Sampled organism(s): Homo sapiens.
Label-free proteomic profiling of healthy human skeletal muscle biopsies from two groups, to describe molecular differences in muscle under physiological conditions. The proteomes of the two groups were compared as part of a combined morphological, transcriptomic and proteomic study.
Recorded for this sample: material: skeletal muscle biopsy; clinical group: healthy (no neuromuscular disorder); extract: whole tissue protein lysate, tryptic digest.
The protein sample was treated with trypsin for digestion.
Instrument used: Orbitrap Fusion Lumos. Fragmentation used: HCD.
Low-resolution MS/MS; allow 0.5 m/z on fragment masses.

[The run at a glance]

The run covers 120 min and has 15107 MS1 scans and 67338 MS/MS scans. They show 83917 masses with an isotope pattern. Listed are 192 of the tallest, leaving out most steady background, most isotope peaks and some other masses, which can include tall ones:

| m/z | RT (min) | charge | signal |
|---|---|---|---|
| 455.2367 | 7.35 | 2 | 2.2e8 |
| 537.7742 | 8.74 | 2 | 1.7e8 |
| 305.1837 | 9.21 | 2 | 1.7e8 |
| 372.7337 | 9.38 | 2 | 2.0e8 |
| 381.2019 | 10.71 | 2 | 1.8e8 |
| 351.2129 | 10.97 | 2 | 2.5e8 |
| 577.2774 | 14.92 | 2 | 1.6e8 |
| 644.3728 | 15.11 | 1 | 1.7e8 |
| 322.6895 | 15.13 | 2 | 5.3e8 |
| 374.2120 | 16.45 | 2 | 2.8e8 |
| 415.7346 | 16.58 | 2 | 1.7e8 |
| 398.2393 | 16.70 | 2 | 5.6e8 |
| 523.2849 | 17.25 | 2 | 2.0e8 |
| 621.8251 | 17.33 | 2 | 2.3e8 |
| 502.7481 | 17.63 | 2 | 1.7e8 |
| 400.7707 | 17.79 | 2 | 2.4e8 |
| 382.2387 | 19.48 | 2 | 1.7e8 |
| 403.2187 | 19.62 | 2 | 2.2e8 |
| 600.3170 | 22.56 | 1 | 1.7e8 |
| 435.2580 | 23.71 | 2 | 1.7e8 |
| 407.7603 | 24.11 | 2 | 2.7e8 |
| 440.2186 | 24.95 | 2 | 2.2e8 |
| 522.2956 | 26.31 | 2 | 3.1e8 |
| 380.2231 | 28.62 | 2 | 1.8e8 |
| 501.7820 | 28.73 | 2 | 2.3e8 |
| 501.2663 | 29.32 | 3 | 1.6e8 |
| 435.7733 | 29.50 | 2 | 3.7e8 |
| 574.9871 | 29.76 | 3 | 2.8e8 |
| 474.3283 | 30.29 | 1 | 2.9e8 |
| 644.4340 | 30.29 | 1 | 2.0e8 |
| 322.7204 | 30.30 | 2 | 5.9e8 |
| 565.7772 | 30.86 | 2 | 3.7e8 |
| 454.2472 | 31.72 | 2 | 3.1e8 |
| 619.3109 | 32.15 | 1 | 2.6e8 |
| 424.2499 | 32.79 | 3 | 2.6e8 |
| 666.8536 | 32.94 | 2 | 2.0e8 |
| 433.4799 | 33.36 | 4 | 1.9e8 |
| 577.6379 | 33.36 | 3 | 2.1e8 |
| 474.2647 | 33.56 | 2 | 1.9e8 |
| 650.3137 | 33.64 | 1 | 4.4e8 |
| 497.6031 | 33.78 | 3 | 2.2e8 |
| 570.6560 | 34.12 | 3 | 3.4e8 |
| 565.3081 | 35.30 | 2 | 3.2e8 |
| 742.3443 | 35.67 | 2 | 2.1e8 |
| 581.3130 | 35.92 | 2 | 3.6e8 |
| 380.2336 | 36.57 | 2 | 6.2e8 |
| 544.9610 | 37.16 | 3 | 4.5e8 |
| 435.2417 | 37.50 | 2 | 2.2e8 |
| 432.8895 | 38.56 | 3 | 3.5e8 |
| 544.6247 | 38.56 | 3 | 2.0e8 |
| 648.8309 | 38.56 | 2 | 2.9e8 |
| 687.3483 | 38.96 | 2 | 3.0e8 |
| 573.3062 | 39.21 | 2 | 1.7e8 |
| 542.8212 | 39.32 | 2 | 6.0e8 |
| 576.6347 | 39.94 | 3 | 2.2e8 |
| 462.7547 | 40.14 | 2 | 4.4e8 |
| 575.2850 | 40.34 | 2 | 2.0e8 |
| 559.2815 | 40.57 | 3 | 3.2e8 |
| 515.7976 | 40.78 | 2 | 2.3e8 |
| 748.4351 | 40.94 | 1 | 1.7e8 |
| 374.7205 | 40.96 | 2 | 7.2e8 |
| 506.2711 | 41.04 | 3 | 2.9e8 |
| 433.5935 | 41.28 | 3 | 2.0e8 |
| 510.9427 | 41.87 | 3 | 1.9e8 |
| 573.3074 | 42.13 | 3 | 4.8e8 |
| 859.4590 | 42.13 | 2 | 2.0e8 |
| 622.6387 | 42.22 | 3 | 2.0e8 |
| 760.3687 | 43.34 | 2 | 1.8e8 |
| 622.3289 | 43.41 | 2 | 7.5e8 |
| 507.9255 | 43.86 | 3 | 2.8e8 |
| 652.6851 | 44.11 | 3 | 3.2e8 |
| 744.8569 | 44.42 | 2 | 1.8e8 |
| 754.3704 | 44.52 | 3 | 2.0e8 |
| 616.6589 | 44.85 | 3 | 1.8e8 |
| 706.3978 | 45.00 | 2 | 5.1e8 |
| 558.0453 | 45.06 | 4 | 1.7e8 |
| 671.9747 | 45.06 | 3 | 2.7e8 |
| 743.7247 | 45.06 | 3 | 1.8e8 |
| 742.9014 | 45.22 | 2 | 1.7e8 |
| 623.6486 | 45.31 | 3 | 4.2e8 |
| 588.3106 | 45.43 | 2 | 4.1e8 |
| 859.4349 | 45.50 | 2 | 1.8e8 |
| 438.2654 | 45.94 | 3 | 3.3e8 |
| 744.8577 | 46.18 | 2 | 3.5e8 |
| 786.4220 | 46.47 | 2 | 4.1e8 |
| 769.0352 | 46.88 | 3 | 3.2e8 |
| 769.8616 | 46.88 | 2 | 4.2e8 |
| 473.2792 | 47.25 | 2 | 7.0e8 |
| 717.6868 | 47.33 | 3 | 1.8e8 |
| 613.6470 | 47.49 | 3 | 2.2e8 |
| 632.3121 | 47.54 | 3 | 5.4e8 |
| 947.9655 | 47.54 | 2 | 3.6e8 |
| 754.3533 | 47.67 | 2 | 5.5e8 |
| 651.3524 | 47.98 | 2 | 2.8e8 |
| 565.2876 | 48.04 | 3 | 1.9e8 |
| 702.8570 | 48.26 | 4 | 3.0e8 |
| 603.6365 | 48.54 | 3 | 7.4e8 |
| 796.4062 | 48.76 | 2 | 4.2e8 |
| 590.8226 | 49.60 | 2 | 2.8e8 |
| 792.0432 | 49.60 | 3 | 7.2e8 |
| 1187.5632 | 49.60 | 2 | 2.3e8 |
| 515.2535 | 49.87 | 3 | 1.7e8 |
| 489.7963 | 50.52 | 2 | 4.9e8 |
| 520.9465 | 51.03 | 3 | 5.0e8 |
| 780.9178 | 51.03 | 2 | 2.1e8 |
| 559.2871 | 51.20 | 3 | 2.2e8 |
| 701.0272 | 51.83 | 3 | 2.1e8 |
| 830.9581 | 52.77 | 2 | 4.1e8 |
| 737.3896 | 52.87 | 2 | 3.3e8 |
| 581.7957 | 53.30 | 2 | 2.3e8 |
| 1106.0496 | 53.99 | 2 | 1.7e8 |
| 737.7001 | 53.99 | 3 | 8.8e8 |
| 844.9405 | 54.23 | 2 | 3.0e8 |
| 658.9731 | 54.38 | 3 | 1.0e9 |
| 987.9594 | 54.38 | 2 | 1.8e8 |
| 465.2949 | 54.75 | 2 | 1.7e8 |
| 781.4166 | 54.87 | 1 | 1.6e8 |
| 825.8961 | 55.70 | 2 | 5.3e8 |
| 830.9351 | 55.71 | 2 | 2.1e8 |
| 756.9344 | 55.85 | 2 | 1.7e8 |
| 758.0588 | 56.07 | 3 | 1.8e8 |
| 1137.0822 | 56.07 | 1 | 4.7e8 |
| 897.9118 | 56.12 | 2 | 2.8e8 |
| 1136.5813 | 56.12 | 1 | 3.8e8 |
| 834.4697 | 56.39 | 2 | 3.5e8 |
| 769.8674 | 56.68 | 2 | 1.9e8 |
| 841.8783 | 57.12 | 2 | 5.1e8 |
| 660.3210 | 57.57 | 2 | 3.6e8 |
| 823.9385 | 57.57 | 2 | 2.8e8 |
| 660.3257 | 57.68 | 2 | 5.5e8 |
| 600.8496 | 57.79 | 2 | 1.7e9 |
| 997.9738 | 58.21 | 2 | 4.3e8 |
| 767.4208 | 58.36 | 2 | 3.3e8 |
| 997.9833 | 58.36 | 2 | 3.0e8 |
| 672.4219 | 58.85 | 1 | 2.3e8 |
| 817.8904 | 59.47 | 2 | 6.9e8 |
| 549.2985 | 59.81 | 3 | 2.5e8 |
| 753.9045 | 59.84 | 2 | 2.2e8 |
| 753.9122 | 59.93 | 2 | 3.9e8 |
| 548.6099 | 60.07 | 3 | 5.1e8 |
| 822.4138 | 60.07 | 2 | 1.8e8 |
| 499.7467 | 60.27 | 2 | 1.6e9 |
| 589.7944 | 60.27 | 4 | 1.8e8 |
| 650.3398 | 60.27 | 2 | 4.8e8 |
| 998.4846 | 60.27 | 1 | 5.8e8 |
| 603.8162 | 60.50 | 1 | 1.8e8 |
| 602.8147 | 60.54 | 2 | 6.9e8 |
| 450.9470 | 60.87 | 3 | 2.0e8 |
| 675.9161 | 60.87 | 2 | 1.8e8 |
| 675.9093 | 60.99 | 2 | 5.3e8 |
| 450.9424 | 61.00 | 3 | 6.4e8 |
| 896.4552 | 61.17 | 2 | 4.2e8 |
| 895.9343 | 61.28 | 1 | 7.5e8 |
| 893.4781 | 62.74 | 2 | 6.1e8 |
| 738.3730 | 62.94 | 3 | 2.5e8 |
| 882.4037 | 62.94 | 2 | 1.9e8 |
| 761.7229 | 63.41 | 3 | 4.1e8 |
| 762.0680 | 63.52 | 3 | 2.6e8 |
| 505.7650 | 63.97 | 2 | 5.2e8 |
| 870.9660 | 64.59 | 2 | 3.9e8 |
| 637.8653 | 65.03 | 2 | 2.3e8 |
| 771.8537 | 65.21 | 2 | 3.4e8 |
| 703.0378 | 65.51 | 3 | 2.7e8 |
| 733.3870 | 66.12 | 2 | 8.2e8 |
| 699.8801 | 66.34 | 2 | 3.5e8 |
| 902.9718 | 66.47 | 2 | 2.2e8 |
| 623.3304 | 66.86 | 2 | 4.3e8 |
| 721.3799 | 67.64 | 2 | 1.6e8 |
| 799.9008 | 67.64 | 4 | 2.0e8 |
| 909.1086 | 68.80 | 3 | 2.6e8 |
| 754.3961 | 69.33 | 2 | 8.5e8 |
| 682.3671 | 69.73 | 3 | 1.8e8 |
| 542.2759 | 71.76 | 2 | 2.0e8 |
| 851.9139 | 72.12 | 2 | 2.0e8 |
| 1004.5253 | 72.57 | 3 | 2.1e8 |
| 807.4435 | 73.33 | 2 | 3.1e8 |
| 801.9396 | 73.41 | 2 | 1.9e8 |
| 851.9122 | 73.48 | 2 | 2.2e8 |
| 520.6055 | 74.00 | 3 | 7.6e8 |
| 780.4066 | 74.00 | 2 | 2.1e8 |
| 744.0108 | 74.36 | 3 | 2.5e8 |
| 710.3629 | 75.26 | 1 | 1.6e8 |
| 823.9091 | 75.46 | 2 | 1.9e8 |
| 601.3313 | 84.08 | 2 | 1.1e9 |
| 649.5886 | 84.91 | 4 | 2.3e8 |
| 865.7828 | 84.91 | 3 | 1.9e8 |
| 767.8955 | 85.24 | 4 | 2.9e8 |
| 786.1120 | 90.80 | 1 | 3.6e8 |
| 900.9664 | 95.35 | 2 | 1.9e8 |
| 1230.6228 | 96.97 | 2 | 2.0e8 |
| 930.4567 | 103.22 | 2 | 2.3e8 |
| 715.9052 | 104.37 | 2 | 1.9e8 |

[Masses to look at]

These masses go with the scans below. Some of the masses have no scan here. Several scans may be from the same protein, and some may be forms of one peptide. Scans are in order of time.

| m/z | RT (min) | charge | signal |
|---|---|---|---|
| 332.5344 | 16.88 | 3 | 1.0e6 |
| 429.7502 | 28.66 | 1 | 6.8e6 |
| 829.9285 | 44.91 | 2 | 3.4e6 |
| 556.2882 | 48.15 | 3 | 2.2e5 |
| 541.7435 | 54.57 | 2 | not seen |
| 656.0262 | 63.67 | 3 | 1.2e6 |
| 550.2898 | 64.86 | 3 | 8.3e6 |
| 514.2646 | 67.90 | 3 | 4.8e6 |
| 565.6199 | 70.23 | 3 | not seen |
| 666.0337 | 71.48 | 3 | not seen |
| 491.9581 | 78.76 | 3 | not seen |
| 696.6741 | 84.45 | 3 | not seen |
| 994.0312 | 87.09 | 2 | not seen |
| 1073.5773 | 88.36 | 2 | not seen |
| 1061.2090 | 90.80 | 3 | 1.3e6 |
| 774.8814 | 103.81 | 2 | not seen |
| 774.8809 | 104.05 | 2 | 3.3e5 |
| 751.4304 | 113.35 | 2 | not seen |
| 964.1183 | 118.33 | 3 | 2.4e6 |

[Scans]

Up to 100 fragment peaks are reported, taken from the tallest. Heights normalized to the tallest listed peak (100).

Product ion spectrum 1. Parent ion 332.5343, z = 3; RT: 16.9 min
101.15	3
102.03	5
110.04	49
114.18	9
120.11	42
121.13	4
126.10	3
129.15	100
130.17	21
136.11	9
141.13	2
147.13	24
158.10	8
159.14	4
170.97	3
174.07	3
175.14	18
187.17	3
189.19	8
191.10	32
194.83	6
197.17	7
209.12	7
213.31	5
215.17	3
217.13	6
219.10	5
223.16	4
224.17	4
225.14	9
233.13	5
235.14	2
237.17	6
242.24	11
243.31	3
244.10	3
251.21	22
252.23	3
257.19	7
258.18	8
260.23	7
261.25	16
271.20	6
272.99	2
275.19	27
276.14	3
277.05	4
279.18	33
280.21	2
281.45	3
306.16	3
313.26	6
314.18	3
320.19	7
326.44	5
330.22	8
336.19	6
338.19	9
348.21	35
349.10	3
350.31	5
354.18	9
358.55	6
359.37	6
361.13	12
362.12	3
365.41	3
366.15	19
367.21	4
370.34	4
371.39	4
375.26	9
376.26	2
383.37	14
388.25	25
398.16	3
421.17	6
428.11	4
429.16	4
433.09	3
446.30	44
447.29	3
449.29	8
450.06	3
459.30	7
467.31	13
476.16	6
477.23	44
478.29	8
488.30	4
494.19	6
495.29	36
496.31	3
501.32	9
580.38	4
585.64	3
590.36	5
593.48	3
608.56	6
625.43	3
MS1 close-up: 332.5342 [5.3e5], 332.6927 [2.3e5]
Best candidate: (fo)-IHSEILKK
Chance of being right: 0.90
Identified fragments:
* 110.04 = imm(H)
* 129.15 = y1-H2O
* 147.13 = y1
* 251.21 = y4++ or a2
* 258.18 = y2-NH3
* 275.19 = y2
* 279.18 = b2
* 338.19 = a3
* 361.13 = b6++
* 366.15 = b3
* 367.21 = b3 isotope
* 388.25 = y3
* 477.23 = b4-H2O
* 478.29 = b4-H2O isotope
* 495.29 = b4
* 496.31 = b4 isotope
* 501.32 = y4

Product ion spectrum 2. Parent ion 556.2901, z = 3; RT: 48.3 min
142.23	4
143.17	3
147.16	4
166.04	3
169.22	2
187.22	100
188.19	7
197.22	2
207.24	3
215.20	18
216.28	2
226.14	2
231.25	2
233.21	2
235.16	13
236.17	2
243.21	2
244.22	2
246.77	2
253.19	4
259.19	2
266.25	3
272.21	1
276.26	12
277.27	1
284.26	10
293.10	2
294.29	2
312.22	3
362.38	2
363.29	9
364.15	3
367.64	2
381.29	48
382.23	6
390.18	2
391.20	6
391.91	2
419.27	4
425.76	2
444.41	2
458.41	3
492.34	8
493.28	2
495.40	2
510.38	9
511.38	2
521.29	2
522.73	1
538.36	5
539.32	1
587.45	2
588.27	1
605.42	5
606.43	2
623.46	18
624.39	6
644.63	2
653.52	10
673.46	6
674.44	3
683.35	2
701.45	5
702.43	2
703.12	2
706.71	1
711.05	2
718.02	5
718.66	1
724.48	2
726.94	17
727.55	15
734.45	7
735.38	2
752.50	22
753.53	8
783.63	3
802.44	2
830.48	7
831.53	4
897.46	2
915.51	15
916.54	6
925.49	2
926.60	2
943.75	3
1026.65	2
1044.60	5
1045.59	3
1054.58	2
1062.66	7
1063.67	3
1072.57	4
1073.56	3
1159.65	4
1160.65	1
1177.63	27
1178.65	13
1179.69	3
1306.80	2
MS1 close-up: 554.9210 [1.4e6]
Best candidate: TIFKDFYELEPHK
Chance of being right: 0.99
Identified fragments:
* 147.16 = y1
* 187.22 = a2
* 215.20 = b2
* 266.25 = y2-H2O
* 284.26 = y2
* 312.22 = y5++
* 363.29 = y3-H2O
* 364.15 = y3-H2O isotope
* 381.29 = y3
* 382.23 = y3 isotope
* 492.34 = y4-H2O
* 493.28 = y4-H2O isotope
* 510.38 = y4
* 511.38 = y4 isotope
* 587.45 = b5-H2O
* 623.46 = y5
* 624.39 = y5 isotope
* 653.52 = y10++
* 726.94 = y11++
* 752.50 = y6 or b6
* 783.63 = y12++
* 915.51 = y7 or b7
* 1044.60 = b8
* 1062.66 = y8
* 1063.67 = y8 isotope
* 1159.65 = y9-H2O
* 1160.65 = y9-H2O isotope
* 1177.63 = y9
* 1178.65 = y9 isotope

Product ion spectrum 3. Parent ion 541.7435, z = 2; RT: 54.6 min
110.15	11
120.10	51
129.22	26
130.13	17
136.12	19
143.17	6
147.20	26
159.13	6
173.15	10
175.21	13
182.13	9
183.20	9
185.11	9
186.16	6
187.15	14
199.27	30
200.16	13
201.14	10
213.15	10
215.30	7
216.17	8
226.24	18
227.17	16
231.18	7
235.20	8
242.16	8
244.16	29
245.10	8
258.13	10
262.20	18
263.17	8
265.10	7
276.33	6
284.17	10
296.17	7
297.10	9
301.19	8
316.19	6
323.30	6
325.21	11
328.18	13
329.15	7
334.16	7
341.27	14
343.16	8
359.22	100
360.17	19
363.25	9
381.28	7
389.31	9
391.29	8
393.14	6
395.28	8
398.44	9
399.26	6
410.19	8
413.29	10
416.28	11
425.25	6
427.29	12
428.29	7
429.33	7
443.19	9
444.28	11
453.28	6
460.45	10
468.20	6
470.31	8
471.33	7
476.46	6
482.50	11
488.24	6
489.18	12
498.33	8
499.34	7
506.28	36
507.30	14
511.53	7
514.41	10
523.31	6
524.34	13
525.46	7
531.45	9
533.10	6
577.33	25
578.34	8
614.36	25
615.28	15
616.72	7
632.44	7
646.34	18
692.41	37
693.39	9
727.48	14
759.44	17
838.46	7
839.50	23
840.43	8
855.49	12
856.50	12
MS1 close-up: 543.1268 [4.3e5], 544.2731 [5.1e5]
Best candidate: (fo)-TNFDAFPDK
Chance of being right: 0.85
Identified fragments:
* 120.10 = imm(F)
* 147.20 = y1
* 216.17 = a2
* 226.24 = b2-H2O
* 244.16 = b2
* 262.20 = y2
* 341.27 = y3-H2O
* 359.22 = y3
* 360.17 = y3 isotope
* 363.25 = a3
* 391.29 = b3
* 506.28 = y4 or b4
* 577.33 = y5 or b5
* 692.41 = y6
* 693.39 = y6 isotope
* 839.50 = y7
* 840.43 = y7 isotope

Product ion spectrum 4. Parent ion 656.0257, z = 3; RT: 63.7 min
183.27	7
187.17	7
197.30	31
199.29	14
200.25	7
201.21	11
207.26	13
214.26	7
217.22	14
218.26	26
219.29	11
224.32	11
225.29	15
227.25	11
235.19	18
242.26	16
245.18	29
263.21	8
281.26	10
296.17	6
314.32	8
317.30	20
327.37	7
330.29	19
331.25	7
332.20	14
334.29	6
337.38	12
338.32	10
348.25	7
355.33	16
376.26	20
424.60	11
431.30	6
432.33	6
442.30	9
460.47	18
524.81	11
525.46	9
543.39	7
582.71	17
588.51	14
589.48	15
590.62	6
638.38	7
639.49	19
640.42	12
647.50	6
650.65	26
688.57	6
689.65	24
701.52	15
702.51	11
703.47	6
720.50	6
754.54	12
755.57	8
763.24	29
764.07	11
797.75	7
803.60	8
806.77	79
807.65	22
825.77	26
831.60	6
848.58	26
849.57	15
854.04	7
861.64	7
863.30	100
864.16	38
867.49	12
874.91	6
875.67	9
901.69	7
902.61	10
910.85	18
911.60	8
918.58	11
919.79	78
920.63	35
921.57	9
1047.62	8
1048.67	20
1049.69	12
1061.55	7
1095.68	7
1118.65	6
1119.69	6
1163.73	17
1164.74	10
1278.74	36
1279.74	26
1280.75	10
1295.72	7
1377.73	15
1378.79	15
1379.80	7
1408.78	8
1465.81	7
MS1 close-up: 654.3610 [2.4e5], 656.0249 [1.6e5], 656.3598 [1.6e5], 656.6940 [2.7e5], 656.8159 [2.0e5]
Best candidate: KLLSFVDDEAFIRDVAK
Chance of being right: 0.99
Identified fragments:
* 201.21 = y2-NH3
* 214.26 = a2
* 218.26 = y2
* 224.32 = b2-H2O
* 225.29 = b2-NH3
* 242.26 = b2
* 317.30 = y3
* 327.37 = a3
* 337.38 = b3-H2O
* 355.33 = b3
* 432.33 = y4
* 442.30 = b4
* 582.71 = y10++
* 588.51 = y5
* 589.48 = b5
* 590.62 = b5 isotope
* 688.57 = b6
* 689.65 = y12++
* 701.52 = y6
* 763.24 = y13++
* 803.60 = b7
* 806.77 = y14++
* 825.77 = b14++
* 831.60 = y7-NH3
* 848.58 = y7
* 849.57 = y7 isotope
* 854.04 = y15-H2O++
* 863.30 = y15++
* 910.85 = b16++ or y16-H2O++
* 918.58 = b8
* 919.79 = y16++
* 1047.62 = b9
* 1048.67 = y9
* 1049.69 = y9 isotope
* 1118.65 = b10
* 1163.73 = y10
* 1164.74 = y10 isotope
* 1278.74 = y11
* 1279.74 = y11 isotope
* 1377.73 = y12

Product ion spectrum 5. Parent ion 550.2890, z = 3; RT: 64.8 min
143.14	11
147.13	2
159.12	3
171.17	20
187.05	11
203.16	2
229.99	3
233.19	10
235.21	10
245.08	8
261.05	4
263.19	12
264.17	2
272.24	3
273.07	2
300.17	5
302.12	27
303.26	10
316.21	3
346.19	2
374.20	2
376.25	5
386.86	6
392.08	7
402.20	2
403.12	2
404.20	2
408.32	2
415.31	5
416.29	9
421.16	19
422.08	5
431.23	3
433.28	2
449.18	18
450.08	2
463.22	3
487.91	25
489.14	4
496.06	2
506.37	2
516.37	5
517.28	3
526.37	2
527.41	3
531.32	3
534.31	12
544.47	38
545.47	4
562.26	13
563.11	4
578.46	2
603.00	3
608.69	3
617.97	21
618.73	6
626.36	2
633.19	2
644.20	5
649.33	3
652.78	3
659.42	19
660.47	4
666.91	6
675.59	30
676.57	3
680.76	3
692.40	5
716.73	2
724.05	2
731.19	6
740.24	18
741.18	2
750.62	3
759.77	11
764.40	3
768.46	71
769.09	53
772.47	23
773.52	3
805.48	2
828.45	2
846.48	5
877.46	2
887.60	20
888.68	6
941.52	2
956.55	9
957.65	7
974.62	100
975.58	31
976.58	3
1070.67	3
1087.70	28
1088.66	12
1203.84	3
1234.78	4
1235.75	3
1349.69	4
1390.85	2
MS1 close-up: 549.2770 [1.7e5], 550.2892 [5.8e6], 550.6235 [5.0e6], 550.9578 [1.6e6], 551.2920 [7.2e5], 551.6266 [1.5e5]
Best candidate: IGEDFISDLDQLRK
Chance of being right: 0.99
Identified fragments:
* 143.14 = a2
* 147.13 = y1
* 171.17 = b2
* 272.24 = a3
* 300.17 = b3
* 303.26 = y2
* 386.86 = y6++
* 415.31 = b4
* 416.29 = y3
* 487.91 = y8++
* 527.41 = y4-NH3
* 534.31 = a5
* 544.47 = y4
* 545.47 = y4 isotope
* 562.26 = b5
* 563.11 = b5 isotope
* 617.97 = y10++
* 659.42 = y5
* 660.47 = y5 isotope
* 675.59 = y11++
* 740.24 = y12++
* 768.46 = y13++
* 772.47 = y6
* 773.52 = y6 isotope
* 877.46 = b8
* 887.60 = y7
* 888.68 = y7 isotope
* 956.55 = y8-H2O
* 974.62 = y8
* 975.58 = y8 isotope
* 1070.67 = y9-NH3
* 1087.70 = y9
* 1088.66 = y9 isotope
* 1234.78 = y10
* 1235.75 = y10 isotope
* 1349.69 = y11

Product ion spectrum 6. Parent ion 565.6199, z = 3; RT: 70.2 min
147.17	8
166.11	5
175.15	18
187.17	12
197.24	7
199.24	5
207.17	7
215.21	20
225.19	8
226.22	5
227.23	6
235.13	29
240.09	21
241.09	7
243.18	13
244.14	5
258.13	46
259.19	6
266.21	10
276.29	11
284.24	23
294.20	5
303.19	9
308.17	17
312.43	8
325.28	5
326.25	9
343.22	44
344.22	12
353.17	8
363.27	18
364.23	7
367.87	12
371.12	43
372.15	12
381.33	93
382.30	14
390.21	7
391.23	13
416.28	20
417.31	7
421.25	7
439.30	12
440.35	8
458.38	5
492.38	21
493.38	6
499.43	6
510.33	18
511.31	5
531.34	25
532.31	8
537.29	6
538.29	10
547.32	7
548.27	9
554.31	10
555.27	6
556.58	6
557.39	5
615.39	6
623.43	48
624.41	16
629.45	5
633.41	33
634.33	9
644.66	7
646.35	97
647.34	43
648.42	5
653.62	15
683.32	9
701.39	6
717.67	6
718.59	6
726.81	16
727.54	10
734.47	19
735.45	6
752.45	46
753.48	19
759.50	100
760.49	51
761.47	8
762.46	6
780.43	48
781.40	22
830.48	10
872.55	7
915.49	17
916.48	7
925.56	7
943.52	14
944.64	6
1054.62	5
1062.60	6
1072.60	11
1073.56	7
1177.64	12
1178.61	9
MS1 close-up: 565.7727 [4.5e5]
Compared with scan 2, the neutral mass is about 27.99 Da heavier. The peaks in common include that scan's y2, y3, y4, y5, y8, y9, y10++ and y11++. Shifted by that mass: that scan's b2 to 243.18, b8 to 1072.60.
Best candidate: (fo)-TIFKDFYELEPHK
Chance of being right: 0.75
Runners-up: T(fo)IFKDFYELEPHK, 0.10
Same sequence; the site is what is uncertain.
Identified fragments (first sequence):
* 147.17 = y1
* 215.21 = a2
* 225.19 = b2-H2O
* 243.18 = b2
* 266.21 = y2-H2O
* 284.24 = y2
* 363.27 = y3-H2O
* 367.87 = y6-H2O++
* 381.33 = y3
* 382.30 = y3 isotope
* 390.21 = b3
* 458.38 = y7++
* 510.33 = y4
* 511.31 = y4 isotope
* 615.39 = b5-H2O
* 623.43 = y5
* 624.41 = y5 isotope
* 633.41 = b5
* 634.33 = b5 isotope
* 653.62 = y10++
* 726.81 = y11++
* 734.47 = y6-H2O
* 752.45 = y6
* 753.48 = y6 isotope
* 780.43 = b6
* 781.40 = b6 isotope
* 915.49 = y7
* 916.48 = y7 isotope
* 943.52 = b7
* 944.64 = b7 isotope
* 1062.60 = y8
* 1072.60 = b8
* 1073.56 = b8 isotope
* 1177.64 = y9
* 1178.61 = y9 isotope

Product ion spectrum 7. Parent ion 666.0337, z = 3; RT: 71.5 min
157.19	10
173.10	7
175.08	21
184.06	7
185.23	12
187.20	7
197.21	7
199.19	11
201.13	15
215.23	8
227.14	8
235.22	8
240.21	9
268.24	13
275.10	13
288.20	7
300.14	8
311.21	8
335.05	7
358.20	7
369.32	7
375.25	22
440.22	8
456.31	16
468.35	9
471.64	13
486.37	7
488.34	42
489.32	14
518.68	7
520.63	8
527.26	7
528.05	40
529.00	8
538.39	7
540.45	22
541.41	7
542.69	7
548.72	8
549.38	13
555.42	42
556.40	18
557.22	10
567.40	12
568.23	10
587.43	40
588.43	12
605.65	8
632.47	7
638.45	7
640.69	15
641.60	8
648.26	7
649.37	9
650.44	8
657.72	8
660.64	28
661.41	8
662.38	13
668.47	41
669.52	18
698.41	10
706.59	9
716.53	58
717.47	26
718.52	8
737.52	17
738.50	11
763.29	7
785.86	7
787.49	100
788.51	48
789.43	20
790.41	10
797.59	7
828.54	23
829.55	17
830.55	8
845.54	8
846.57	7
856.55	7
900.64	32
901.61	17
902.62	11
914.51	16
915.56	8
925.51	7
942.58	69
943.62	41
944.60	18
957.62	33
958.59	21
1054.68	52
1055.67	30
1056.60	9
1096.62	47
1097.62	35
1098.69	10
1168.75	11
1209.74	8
Best candidate: RWLVLC(cam)NPGLAEVIAER
Chance of being right: 0.99
Identified fragments:
* 157.19 = y1-H2O
* 175.08 = y1
* 358.20 = y3-NH3
* 375.25 = y3
* 456.31 = b3
* 488.34 = y4
* 489.32 = y4 isotope
* 528.05 = y10++
* 538.39 = b4-NH3
* 548.72 = b9++
* 555.42 = b4
* 556.40 = b4 isotope
* 587.43 = y5
* 588.43 = y5 isotope
* 605.65 = b10++
* 668.47 = b5
* 669.52 = b5 isotope
* 698.41 = y6-H2O
* 716.53 = y6
* 717.47 = y6 isotope
* 787.49 = y7
* 788.51 = y7 isotope
* 828.54 = b6
* 900.64 = y8
* 901.61 = y8 isotope
* 925.51 = b7-NH3
* 942.58 = b7
* 943.62 = b7 isotope
* 957.62 = y9
* 958.59 = y9 isotope
* 1054.68 = y10
* 1055.67 = y10 isotope
* 1096.62 = b9
* 1097.62 = b9 isotope
* 1168.75 = y11
* 1209.74 = b10

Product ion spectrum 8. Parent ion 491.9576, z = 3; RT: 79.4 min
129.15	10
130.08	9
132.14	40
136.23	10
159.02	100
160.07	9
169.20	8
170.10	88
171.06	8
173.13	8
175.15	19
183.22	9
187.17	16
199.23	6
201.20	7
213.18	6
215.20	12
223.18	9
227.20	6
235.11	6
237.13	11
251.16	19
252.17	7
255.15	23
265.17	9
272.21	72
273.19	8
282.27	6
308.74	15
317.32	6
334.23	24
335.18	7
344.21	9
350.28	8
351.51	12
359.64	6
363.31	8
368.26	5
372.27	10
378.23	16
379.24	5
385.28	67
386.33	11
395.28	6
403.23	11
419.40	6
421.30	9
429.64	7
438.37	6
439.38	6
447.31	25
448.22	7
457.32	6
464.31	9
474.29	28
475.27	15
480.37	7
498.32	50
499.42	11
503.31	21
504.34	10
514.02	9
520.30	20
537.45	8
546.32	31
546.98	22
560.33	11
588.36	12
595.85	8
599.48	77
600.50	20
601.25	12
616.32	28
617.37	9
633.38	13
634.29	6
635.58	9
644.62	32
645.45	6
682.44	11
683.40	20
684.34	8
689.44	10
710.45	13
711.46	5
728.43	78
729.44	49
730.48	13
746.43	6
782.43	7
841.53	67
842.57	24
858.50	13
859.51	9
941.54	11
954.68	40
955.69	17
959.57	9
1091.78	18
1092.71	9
Best candidate: WPVHLLETLLPR
Chance of being right: 0.99
Identified fragments:
* 159.02 = imm(W)
* 175.15 = y1
* 255.15 = y2-NH3
* 272.21 = y2
* 317.32 = b5++
* 368.26 = y3-NH3
* 385.28 = y3
* 386.33 = y3 isotope
* 421.30 = y7++
* 438.37 = b7++
* 498.32 = y4
* 499.42 = y4 isotope
* 520.30 = b4
* 546.32 = y9++
* 595.85 = y10++
* 599.48 = y5
* 600.50 = y5 isotope
* 633.38 = b5
* 634.29 = b5 isotope
* 644.62 = y11++
* 728.43 = y6
* 746.43 = b6
* 841.53 = y7
* 842.57 = y7 isotope
* 954.68 = y8
* 955.69 = y8 isotope
* 1091.78 = y9
* 1092.71 = y9 isotope

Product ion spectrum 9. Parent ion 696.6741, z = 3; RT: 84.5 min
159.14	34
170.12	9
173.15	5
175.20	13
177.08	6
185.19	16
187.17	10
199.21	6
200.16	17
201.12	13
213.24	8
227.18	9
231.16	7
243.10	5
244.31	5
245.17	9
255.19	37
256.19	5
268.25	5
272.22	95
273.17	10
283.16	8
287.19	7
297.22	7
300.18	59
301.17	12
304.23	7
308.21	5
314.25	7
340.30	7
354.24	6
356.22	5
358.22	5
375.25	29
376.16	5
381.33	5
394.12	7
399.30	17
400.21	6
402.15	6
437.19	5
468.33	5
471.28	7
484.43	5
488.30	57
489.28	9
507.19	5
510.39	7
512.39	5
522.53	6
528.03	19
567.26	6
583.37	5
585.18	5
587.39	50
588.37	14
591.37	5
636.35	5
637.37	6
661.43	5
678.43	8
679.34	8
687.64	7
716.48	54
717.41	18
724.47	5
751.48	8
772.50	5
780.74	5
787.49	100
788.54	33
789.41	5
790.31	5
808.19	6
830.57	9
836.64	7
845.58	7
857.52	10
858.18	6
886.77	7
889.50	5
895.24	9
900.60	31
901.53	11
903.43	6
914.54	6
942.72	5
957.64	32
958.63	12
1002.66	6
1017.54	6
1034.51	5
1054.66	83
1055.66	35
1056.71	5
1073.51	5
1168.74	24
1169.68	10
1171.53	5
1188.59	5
Against scan 7, the neutral mass is about 91.92 Da heavier. Recurring here: that scan's y4, y5, y6, y7, y8, y10, y10++ and y11. Moved by the same mass: that scan's b7 to 1034.51 (b6 here), b9 to 1188.59 (b8 here).
Best candidate: WLVLC(gsh)NPGLAEVIAER
Chance of being right: 0.90
Identified fragments:
* 159.14 = imm(W)
* 175.20 = y1
* 200.16 = b3++
* 272.22 = a2
* 283.16 = b2-NH3
* 287.19 = y2-NH3
* 300.18 = b2
* 304.23 = y2
* 358.22 = y3-NH3
* 375.25 = y3
* 376.16 = y3 isotope
* 381.33 = b3-H2O
* 399.30 = b3
* 400.21 = b3 isotope
* 488.30 = y4
* 489.28 = y4 isotope
* 512.39 = b4
* 528.03 = y10++
* 587.39 = y5
* 588.37 = y5 isotope
* 716.48 = y6
* 717.41 = y6 isotope
* 751.48 = b11++
* 787.49 = y7
* 788.54 = y7 isotope
* 845.58 = y13++
* 857.52 = b13++
* 895.24 = y14++
* 900.60 = y8
* 901.53 = y8 isotope
* 957.64 = y9 or b15++
* 1034.51 = b6
* 1054.66 = y10
* 1055.66 = y10 isotope
* 1168.74 = y11
* 1169.68 = y11 isotope
* 1188.59 = b8

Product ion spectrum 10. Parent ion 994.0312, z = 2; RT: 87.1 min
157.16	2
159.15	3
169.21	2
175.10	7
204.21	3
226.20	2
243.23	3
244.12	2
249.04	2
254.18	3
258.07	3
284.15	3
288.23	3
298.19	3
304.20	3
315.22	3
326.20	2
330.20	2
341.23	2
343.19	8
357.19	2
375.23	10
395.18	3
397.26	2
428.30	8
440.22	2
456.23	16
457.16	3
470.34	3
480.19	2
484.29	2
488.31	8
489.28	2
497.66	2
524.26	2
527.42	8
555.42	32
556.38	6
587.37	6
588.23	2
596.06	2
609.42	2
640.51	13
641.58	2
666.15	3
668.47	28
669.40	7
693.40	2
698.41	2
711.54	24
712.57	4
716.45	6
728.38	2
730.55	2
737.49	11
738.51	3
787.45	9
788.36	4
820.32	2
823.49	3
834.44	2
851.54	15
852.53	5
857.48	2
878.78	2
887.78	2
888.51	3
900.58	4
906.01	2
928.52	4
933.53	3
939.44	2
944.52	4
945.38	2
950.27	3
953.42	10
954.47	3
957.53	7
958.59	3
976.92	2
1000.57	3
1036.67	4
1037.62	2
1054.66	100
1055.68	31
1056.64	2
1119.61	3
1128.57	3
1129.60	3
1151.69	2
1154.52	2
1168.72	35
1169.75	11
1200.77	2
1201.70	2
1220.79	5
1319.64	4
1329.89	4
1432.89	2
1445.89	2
Relative to scan 7, the neutral mass is about 9.03 Da lighter. Shared peaks include scan 7's y4, y5, y6, y7, y8, y9, y10 and y11. Moved by the same mass: scan 7's b7 to 933.53, b10 to 1200.77.
Best candidate: RWLVLC(triox)NPGLAEVIAER
Chance of being right: 0.90
Identified fragments:
* 157.16 = y1-H2O
* 159.15 = imm(W)
* 175.10 = y1
* 304.20 = y2
* 315.22 = a2
* 326.20 = b2-NH3
* 343.19 = b2
* 357.19 = y3-H2O
* 375.23 = y3
* 428.30 = a3
* 456.23 = b3
* 457.16 = b3 isotope
* 488.31 = y4
* 489.28 = y4 isotope
* 527.42 = a4
* 555.42 = b4
* 556.38 = b4 isotope
* 587.37 = y5
* 588.23 = y5 isotope
* 640.51 = a5
* 668.47 = b5
* 669.40 = b5 isotope
* 698.41 = y6-H2O
* 716.45 = y6
* 787.45 = y7
* 788.36 = y7 isotope
* 900.58 = y8
* 933.53 = b7
* 957.53 = y9
* 958.59 = y9 isotope
* 1036.67 = y10-H2O
* 1054.66 = y10
* 1055.68 = y10 isotope
* 1151.69 = y11-NH3
* 1168.72 = y11
* 1169.75 = y11 isotope
* 1200.77 = b10
* 1201.70 = b10 isotope
* 1319.64 = y12

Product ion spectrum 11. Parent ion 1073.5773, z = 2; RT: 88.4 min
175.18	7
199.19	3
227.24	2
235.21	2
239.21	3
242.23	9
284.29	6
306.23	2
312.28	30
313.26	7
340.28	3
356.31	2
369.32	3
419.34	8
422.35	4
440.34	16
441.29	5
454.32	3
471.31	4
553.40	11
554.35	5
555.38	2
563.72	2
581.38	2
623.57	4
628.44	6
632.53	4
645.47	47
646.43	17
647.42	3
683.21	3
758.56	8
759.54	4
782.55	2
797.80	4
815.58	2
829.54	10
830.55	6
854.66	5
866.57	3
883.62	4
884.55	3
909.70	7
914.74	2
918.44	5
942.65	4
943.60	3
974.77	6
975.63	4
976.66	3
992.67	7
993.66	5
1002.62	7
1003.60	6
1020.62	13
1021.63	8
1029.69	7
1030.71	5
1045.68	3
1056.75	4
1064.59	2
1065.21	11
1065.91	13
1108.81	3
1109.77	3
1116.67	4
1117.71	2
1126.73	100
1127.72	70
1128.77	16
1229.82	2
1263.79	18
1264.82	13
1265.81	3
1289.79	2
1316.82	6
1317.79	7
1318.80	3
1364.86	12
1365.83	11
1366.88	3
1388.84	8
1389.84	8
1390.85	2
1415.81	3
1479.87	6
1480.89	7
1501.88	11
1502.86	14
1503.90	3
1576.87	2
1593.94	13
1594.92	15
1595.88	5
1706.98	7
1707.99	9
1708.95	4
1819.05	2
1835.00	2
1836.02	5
Best candidate: (fo)-VAIQLNDTHPSLAIPELMR
Chance of being right: 0.85
Identified fragments:
* 175.18 = y1
* 199.19 = b2
* 284.29 = a3
* 306.23 = y2
* 312.28 = b3
* 419.34 = y3
* 422.35 = b4-H2O
* 440.34 = b4
* 441.29 = b4 isotope
* 553.40 = b5
* 554.35 = b5 isotope
* 628.44 = y5-NH3
* 632.53 = y11++
* 645.47 = y5
* 646.43 = y5 isotope
* 758.56 = y6
* 759.54 = y6 isotope
* 782.55 = b7
* 829.54 = y7
* 830.55 = y7 isotope
* 866.57 = b8-NH3
* 883.62 = b8
* 884.55 = b8 isotope
* 942.65 = y8
* 943.60 = y8 isotope
* 974.77 = y17++
* 1002.62 = b9-H2O
* 1020.62 = b9
* 1021.63 = b9 isotope
* 1029.69 = y9
* 1030.71 = y9 isotope
* 1108.81 = y10-H2O
* 1126.73 = y10
* 1127.72 = y10 isotope
* 1263.79 = y11
* 1264.82 = y11 isotope
* 1289.79 = a12
* 1317.79 = b12
* 1318.80 = b12 isotope
* 1364.86 = y12
* 1365.83 = y12 isotope
* 1388.84 = b13
* 1389.84 = b13 isotope
* 1479.87 = y13
* 1480.89 = y13 isotope
* 1501.88 = b14
* 1576.87 = y14-NH3
* 1593.94 = y14
* 1594.92 = y14 isotope
* 1706.98 = y15
* 1835.00 = y16

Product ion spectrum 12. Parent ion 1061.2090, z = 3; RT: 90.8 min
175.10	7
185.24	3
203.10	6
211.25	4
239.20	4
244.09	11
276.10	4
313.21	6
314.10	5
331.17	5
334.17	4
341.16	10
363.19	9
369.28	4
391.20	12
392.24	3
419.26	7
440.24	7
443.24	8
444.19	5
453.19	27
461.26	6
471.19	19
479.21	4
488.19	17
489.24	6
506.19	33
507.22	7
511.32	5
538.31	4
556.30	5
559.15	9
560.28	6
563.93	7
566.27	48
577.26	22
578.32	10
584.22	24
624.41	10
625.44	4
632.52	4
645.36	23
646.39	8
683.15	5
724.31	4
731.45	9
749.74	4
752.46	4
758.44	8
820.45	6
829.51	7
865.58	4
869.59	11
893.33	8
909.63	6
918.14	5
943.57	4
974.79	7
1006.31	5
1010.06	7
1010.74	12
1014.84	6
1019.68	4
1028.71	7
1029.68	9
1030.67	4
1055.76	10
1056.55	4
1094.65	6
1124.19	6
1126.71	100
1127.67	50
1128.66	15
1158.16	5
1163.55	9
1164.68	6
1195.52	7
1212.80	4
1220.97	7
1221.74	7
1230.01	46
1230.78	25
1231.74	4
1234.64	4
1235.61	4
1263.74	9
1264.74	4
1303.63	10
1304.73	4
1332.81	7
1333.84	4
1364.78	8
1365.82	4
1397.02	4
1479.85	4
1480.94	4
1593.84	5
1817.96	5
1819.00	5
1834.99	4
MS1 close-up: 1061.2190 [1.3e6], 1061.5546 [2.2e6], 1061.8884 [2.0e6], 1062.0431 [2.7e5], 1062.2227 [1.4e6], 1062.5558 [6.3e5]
Relative to scan 11, the neutral mass is about 1035.47 Da heavier. Shared peaks include that scan's y9, y10, y11, y11++, y12, y13, y14 and y16. Shifted by that mass: scan 11's b2 to 1234.64 (b11 here).
Best candidate: (fo)-TNFDAFPDKVAIQLNDTHPSLAIPELMR
Chance of being right: 0.85
Identified fragments:
* 175.10 = y1
* 244.09 = b2
* 363.19 = a3
* 391.20 = b3
* 392.24 = b3 isotope
* 419.26 = y3
* 488.19 = b4-H2O
* 506.19 = b4
* 507.22 = b4 isotope
* 559.15 = b5-H2O
* 577.26 = b5
* 578.32 = b5 isotope
* 632.52 = y11++
* 645.36 = y5
* 646.39 = y5 isotope
* 724.31 = b6
* 758.44 = y6
* 829.51 = y7
* 869.59 = y23+++
* 918.14 = y16++
* 1010.06 = y18++
* 1028.71 = b18++
* 1029.68 = y9
* 1030.67 = y9 isotope
* 1126.71 = y10
* 1127.67 = y10 isotope
* 1163.55 = b10
* 1164.68 = b10 isotope
* 1212.80 = b22++
* 1230.01 = y22++
* 1234.64 = b11
* 1263.74 = y11
* 1264.74 = y11 isotope
* 1303.63 = y23++
* 1364.78 = y12
* 1365.82 = y12 isotope
* 1479.85 = y13
* 1480.94 = y13 isotope
* 1593.84 = y14
* 1834.99 = y16

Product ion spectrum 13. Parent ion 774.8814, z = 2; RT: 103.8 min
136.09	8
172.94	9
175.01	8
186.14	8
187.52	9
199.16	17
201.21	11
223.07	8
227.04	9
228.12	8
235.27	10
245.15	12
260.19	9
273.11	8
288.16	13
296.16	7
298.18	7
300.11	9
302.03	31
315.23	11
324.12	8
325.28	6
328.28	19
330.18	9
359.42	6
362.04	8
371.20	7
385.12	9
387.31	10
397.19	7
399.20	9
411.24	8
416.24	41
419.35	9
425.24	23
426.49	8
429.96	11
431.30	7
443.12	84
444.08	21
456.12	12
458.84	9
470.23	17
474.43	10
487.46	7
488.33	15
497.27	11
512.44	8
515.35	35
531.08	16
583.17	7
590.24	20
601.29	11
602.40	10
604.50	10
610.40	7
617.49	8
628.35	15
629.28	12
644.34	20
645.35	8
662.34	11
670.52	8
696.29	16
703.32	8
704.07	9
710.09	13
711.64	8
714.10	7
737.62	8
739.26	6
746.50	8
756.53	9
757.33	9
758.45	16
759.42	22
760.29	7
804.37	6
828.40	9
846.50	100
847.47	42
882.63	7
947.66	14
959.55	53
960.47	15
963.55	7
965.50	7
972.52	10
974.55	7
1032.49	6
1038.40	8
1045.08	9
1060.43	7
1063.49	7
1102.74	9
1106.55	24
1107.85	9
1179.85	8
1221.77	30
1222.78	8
Best candidate: (fo)-IGEDFISDLDQLR
Chance of being right: 0.90
Identified fragments:
* 175.01 = y1
* 199.16 = b2
* 288.16 = y2
* 300.11 = a3
* 328.28 = b3
* 371.20 = y6-H2O++
* 399.20 = y3-NH3
* 416.24 = y3
* 425.24 = b4-H2O
* 443.12 = b4
* 444.08 = b4 isotope
* 590.24 = b5
* 644.34 = y5
* 645.35 = y5 isotope
* 703.32 = b6
* 759.42 = y6
* 760.29 = y6 isotope
* 828.40 = y7-H2O
* 846.50 = y7
* 847.47 = y7 isotope
* 959.55 = y8
* 960.47 = y8 isotope
* 1106.55 = y9
* 1221.77 = y10
* 1222.78 = y10 isotope

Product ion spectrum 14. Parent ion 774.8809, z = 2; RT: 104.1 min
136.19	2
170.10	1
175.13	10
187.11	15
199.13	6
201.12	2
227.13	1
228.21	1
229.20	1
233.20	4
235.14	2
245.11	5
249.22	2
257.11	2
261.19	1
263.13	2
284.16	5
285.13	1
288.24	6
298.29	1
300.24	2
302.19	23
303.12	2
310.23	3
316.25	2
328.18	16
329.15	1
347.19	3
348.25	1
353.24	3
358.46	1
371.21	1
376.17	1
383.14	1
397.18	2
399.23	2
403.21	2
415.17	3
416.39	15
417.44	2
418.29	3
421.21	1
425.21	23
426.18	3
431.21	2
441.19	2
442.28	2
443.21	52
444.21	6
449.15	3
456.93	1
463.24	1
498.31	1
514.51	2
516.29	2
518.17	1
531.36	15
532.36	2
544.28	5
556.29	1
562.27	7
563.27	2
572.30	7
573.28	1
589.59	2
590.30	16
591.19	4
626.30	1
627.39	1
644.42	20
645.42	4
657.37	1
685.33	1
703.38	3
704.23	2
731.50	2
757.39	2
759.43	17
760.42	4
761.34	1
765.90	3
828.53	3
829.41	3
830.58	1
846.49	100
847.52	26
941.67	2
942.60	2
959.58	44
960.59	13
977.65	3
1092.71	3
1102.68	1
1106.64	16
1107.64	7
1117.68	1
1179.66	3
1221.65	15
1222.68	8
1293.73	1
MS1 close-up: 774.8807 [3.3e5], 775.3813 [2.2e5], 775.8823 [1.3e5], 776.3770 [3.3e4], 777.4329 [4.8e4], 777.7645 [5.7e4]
The same precursor as scan 13 and at about the same time. The peaks in common include that scan's y2, y3, y5, y6, y7, y8, y9 and y10.
Best candidate: (fo)-IGEDFISDLDQLR
Chance of being right: 0.85
Identified fragments:
* 175.13 = y1
* 199.13 = b2
* 288.24 = y2
* 300.24 = a3
* 310.23 = b3-H2O
* 328.18 = b3
* 416.39 = y3
* 417.44 = y3 isotope
* 425.21 = b4-H2O
* 443.21 = b4
* 444.21 = b4 isotope
* 531.36 = y4
* 532.36 = y4 isotope
* 562.27 = a5
* 572.30 = b5-H2O
* 573.28 = b5-H2O isotope
* 590.30 = b5
* 591.19 = b5 isotope
* 644.42 = y5
* 645.42 = y5 isotope
* 703.38 = b6
* 759.43 = y6
* 760.42 = y6 isotope
* 765.90 = precursor-H2O++
* 828.53 = y7-H2O
* 846.49 = y7
* 847.52 = y7 isotope
* 941.67 = y8-H2O
* 959.58 = y8
* 960.59 = y8 isotope
* 1106.64 = y9
* 1107.64 = y9 isotope
* 1221.65 = y10
* 1222.68 = y10 isotope

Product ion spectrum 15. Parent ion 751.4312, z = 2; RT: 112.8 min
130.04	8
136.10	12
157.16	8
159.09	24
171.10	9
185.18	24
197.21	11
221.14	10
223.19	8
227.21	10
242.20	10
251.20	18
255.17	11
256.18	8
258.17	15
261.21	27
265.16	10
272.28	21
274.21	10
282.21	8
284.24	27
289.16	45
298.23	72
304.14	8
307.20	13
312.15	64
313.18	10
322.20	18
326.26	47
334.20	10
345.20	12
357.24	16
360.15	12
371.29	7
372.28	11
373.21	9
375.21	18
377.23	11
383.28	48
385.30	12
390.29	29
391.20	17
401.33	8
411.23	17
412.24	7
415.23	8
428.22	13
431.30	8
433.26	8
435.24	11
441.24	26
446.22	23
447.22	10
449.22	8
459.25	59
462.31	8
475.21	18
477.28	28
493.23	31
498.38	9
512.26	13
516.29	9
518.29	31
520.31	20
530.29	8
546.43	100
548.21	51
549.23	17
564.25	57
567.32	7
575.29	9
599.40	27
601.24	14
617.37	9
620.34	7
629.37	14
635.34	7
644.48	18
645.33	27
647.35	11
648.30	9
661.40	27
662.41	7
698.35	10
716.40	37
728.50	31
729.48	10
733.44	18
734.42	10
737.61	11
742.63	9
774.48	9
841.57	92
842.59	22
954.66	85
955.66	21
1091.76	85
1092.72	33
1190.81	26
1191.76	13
Relative to scan 8, this peptide measures about 28.00 Da heavier. Recurring here: that scan's y4, y5, y6, y7, y8, y9, y9++ and y11++. Shifted by that mass: scan 8's b4 to 548.21, b5 to 661.40, b6 to 774.48.
Best candidate: (fo)-WPVHLLETLLPR
Chance of being right: 0.90
Identified fragments:
* 157.16 = y1-H2O
* 159.09 = imm(W)
* 255.17 = y2-NH3
* 272.28 = y2
* 284.24 = a2
* 312.15 = b2
* 383.28 = a3
* 385.30 = y3
* 411.23 = b3
* 498.38 = y4
* 520.31 = a4
* 530.29 = b4-H2O
* 546.43 = y9++
* 548.21 = b4
* 549.23 = b4 isotope
* 599.40 = y5
* 635.34 = y11-H2O++
* 644.48 = y11++
* 661.40 = b5
* 662.41 = b5 isotope
* 728.50 = y6
* 729.48 = y6 isotope
* 742.63 = precursor-H2O++
* 774.48 = b6
* 841.57 = y7
* 842.59 = y7 isotope
* 954.66 = y8
* 955.66 = y8 isotope
* 1091.76 = y9
* 1092.72 = y9 isotope
* 1190.81 = y10
* 1191.76 = y10 isotope

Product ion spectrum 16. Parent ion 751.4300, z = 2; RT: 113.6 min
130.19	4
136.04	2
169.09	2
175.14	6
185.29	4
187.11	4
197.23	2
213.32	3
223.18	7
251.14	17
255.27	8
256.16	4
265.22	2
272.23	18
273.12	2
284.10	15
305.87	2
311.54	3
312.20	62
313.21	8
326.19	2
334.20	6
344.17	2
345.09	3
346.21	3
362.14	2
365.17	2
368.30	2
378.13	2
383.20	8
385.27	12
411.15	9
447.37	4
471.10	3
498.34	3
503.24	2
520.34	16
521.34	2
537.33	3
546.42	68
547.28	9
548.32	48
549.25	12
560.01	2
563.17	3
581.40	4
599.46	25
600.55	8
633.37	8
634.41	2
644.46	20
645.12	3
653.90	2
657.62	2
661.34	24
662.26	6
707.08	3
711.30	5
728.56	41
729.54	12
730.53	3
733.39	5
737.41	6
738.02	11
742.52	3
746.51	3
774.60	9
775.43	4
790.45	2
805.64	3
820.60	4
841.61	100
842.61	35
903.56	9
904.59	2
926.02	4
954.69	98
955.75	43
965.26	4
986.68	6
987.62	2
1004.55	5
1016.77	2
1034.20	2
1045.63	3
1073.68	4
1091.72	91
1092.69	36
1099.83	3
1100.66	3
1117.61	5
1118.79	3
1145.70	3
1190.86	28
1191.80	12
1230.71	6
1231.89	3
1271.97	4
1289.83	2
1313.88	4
The same precursor as scan 15. The peaks in common include scan 15's y5, y6, y7, y8, y9, y9++, y10 and y11++.
Best candidate: (fo)-WPVHLLETLLPR
Chance of being right: 0.85
Identified fragments:
* 175.14 = y1
* 187.11 = a1
* 255.27 = y2-NH3
* 272.23 = y2
* 284.10 = a2
* 312.20 = b2
* 368.30 = y3-NH3
* 383.20 = a3
* 385.27 = y3
* 411.15 = b3
* 498.34 = y4
* 520.34 = a4
* 546.42 = y9++
* 548.32 = b4
* 549.25 = b4 isotope
* 581.40 = y5-H2O
* 599.46 = y5
* 600.55 = y5 isotope
* 633.37 = a5
* 644.46 = y11++
* 661.34 = b5
* 662.26 = b5 isotope
* 728.56 = y6
* 729.54 = y6 isotope
* 742.52 = precursor-H2O++
* 746.51 = a6
* 774.60 = b6
* 775.43 = b6 isotope
* 841.61 = y7
* 842.61 = y7 isotope
* 903.56 = b7
* 904.59 = b7 isotope
* 954.69 = y8
* 955.75 = y8 isotope
* 1004.55 = b8
* 1073.68 = y9-H2O
* 1091.72 = y9
* 1092.69 = y9 isotope
* 1117.61 = b9
* 1118.79 = b9 isotope
* 1190.86 = y10
* 1191.80 = y10 isotope
* 1230.71 = b10
* 1231.89 = b10 isotope

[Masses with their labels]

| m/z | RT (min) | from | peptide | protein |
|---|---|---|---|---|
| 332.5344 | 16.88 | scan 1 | (fo)-IHSEILKK | PYGM |
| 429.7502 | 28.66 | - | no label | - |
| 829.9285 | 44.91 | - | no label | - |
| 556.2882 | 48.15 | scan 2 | TIFKDFYELEPHK | PYGM |
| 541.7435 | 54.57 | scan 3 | (fo)-TNFDAFPDK | PYGM |
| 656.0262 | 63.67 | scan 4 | KLLSFVDDEAFIRDVAK | PYGM |
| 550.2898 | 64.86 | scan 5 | IGEDFISDLDQLRK | PYGM |
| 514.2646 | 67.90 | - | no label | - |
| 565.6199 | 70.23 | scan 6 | (fo)-TIFKDFYELEPHK (site uncertain) | PYGM |
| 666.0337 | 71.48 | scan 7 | RWLVLC(cam)NPGLAEVIAER | PYGM |
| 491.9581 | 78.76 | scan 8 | WPVHLLETLLPR | PYGM |
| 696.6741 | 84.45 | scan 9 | WLVLC(gsh)NPGLAEVIAER | PYGM |
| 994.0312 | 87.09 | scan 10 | RWLVLC(triox)NPGLAEVIAER | PYGM |
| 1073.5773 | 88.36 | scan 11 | (fo)-VAIQLNDTHPSLAIPELMR | PYGM |
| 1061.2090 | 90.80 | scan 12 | (fo)-TNFDAFPDKVAIQLNDTHPSLAIPELMR | PYGM |
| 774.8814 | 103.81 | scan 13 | (fo)-IGEDFISDLDQLR | PYGM |
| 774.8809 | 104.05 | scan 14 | (fo)-IGEDFISDLDQLR | PYGM |
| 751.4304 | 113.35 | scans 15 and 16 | (fo)-WPVHLLETLLPR | PYGM |
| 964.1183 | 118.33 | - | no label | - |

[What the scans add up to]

- Scans 1, 2, 3, 4, 5, 6, 7, 8, 9, 10, 11, 12, 13, 14, 15 and 16: 11 peptides of Glycogen phosphorylase, muscle form (PYGM, P11217). These scans cover residues 325-352, 388-399, 459-479 and 491-537 of its 842 residues.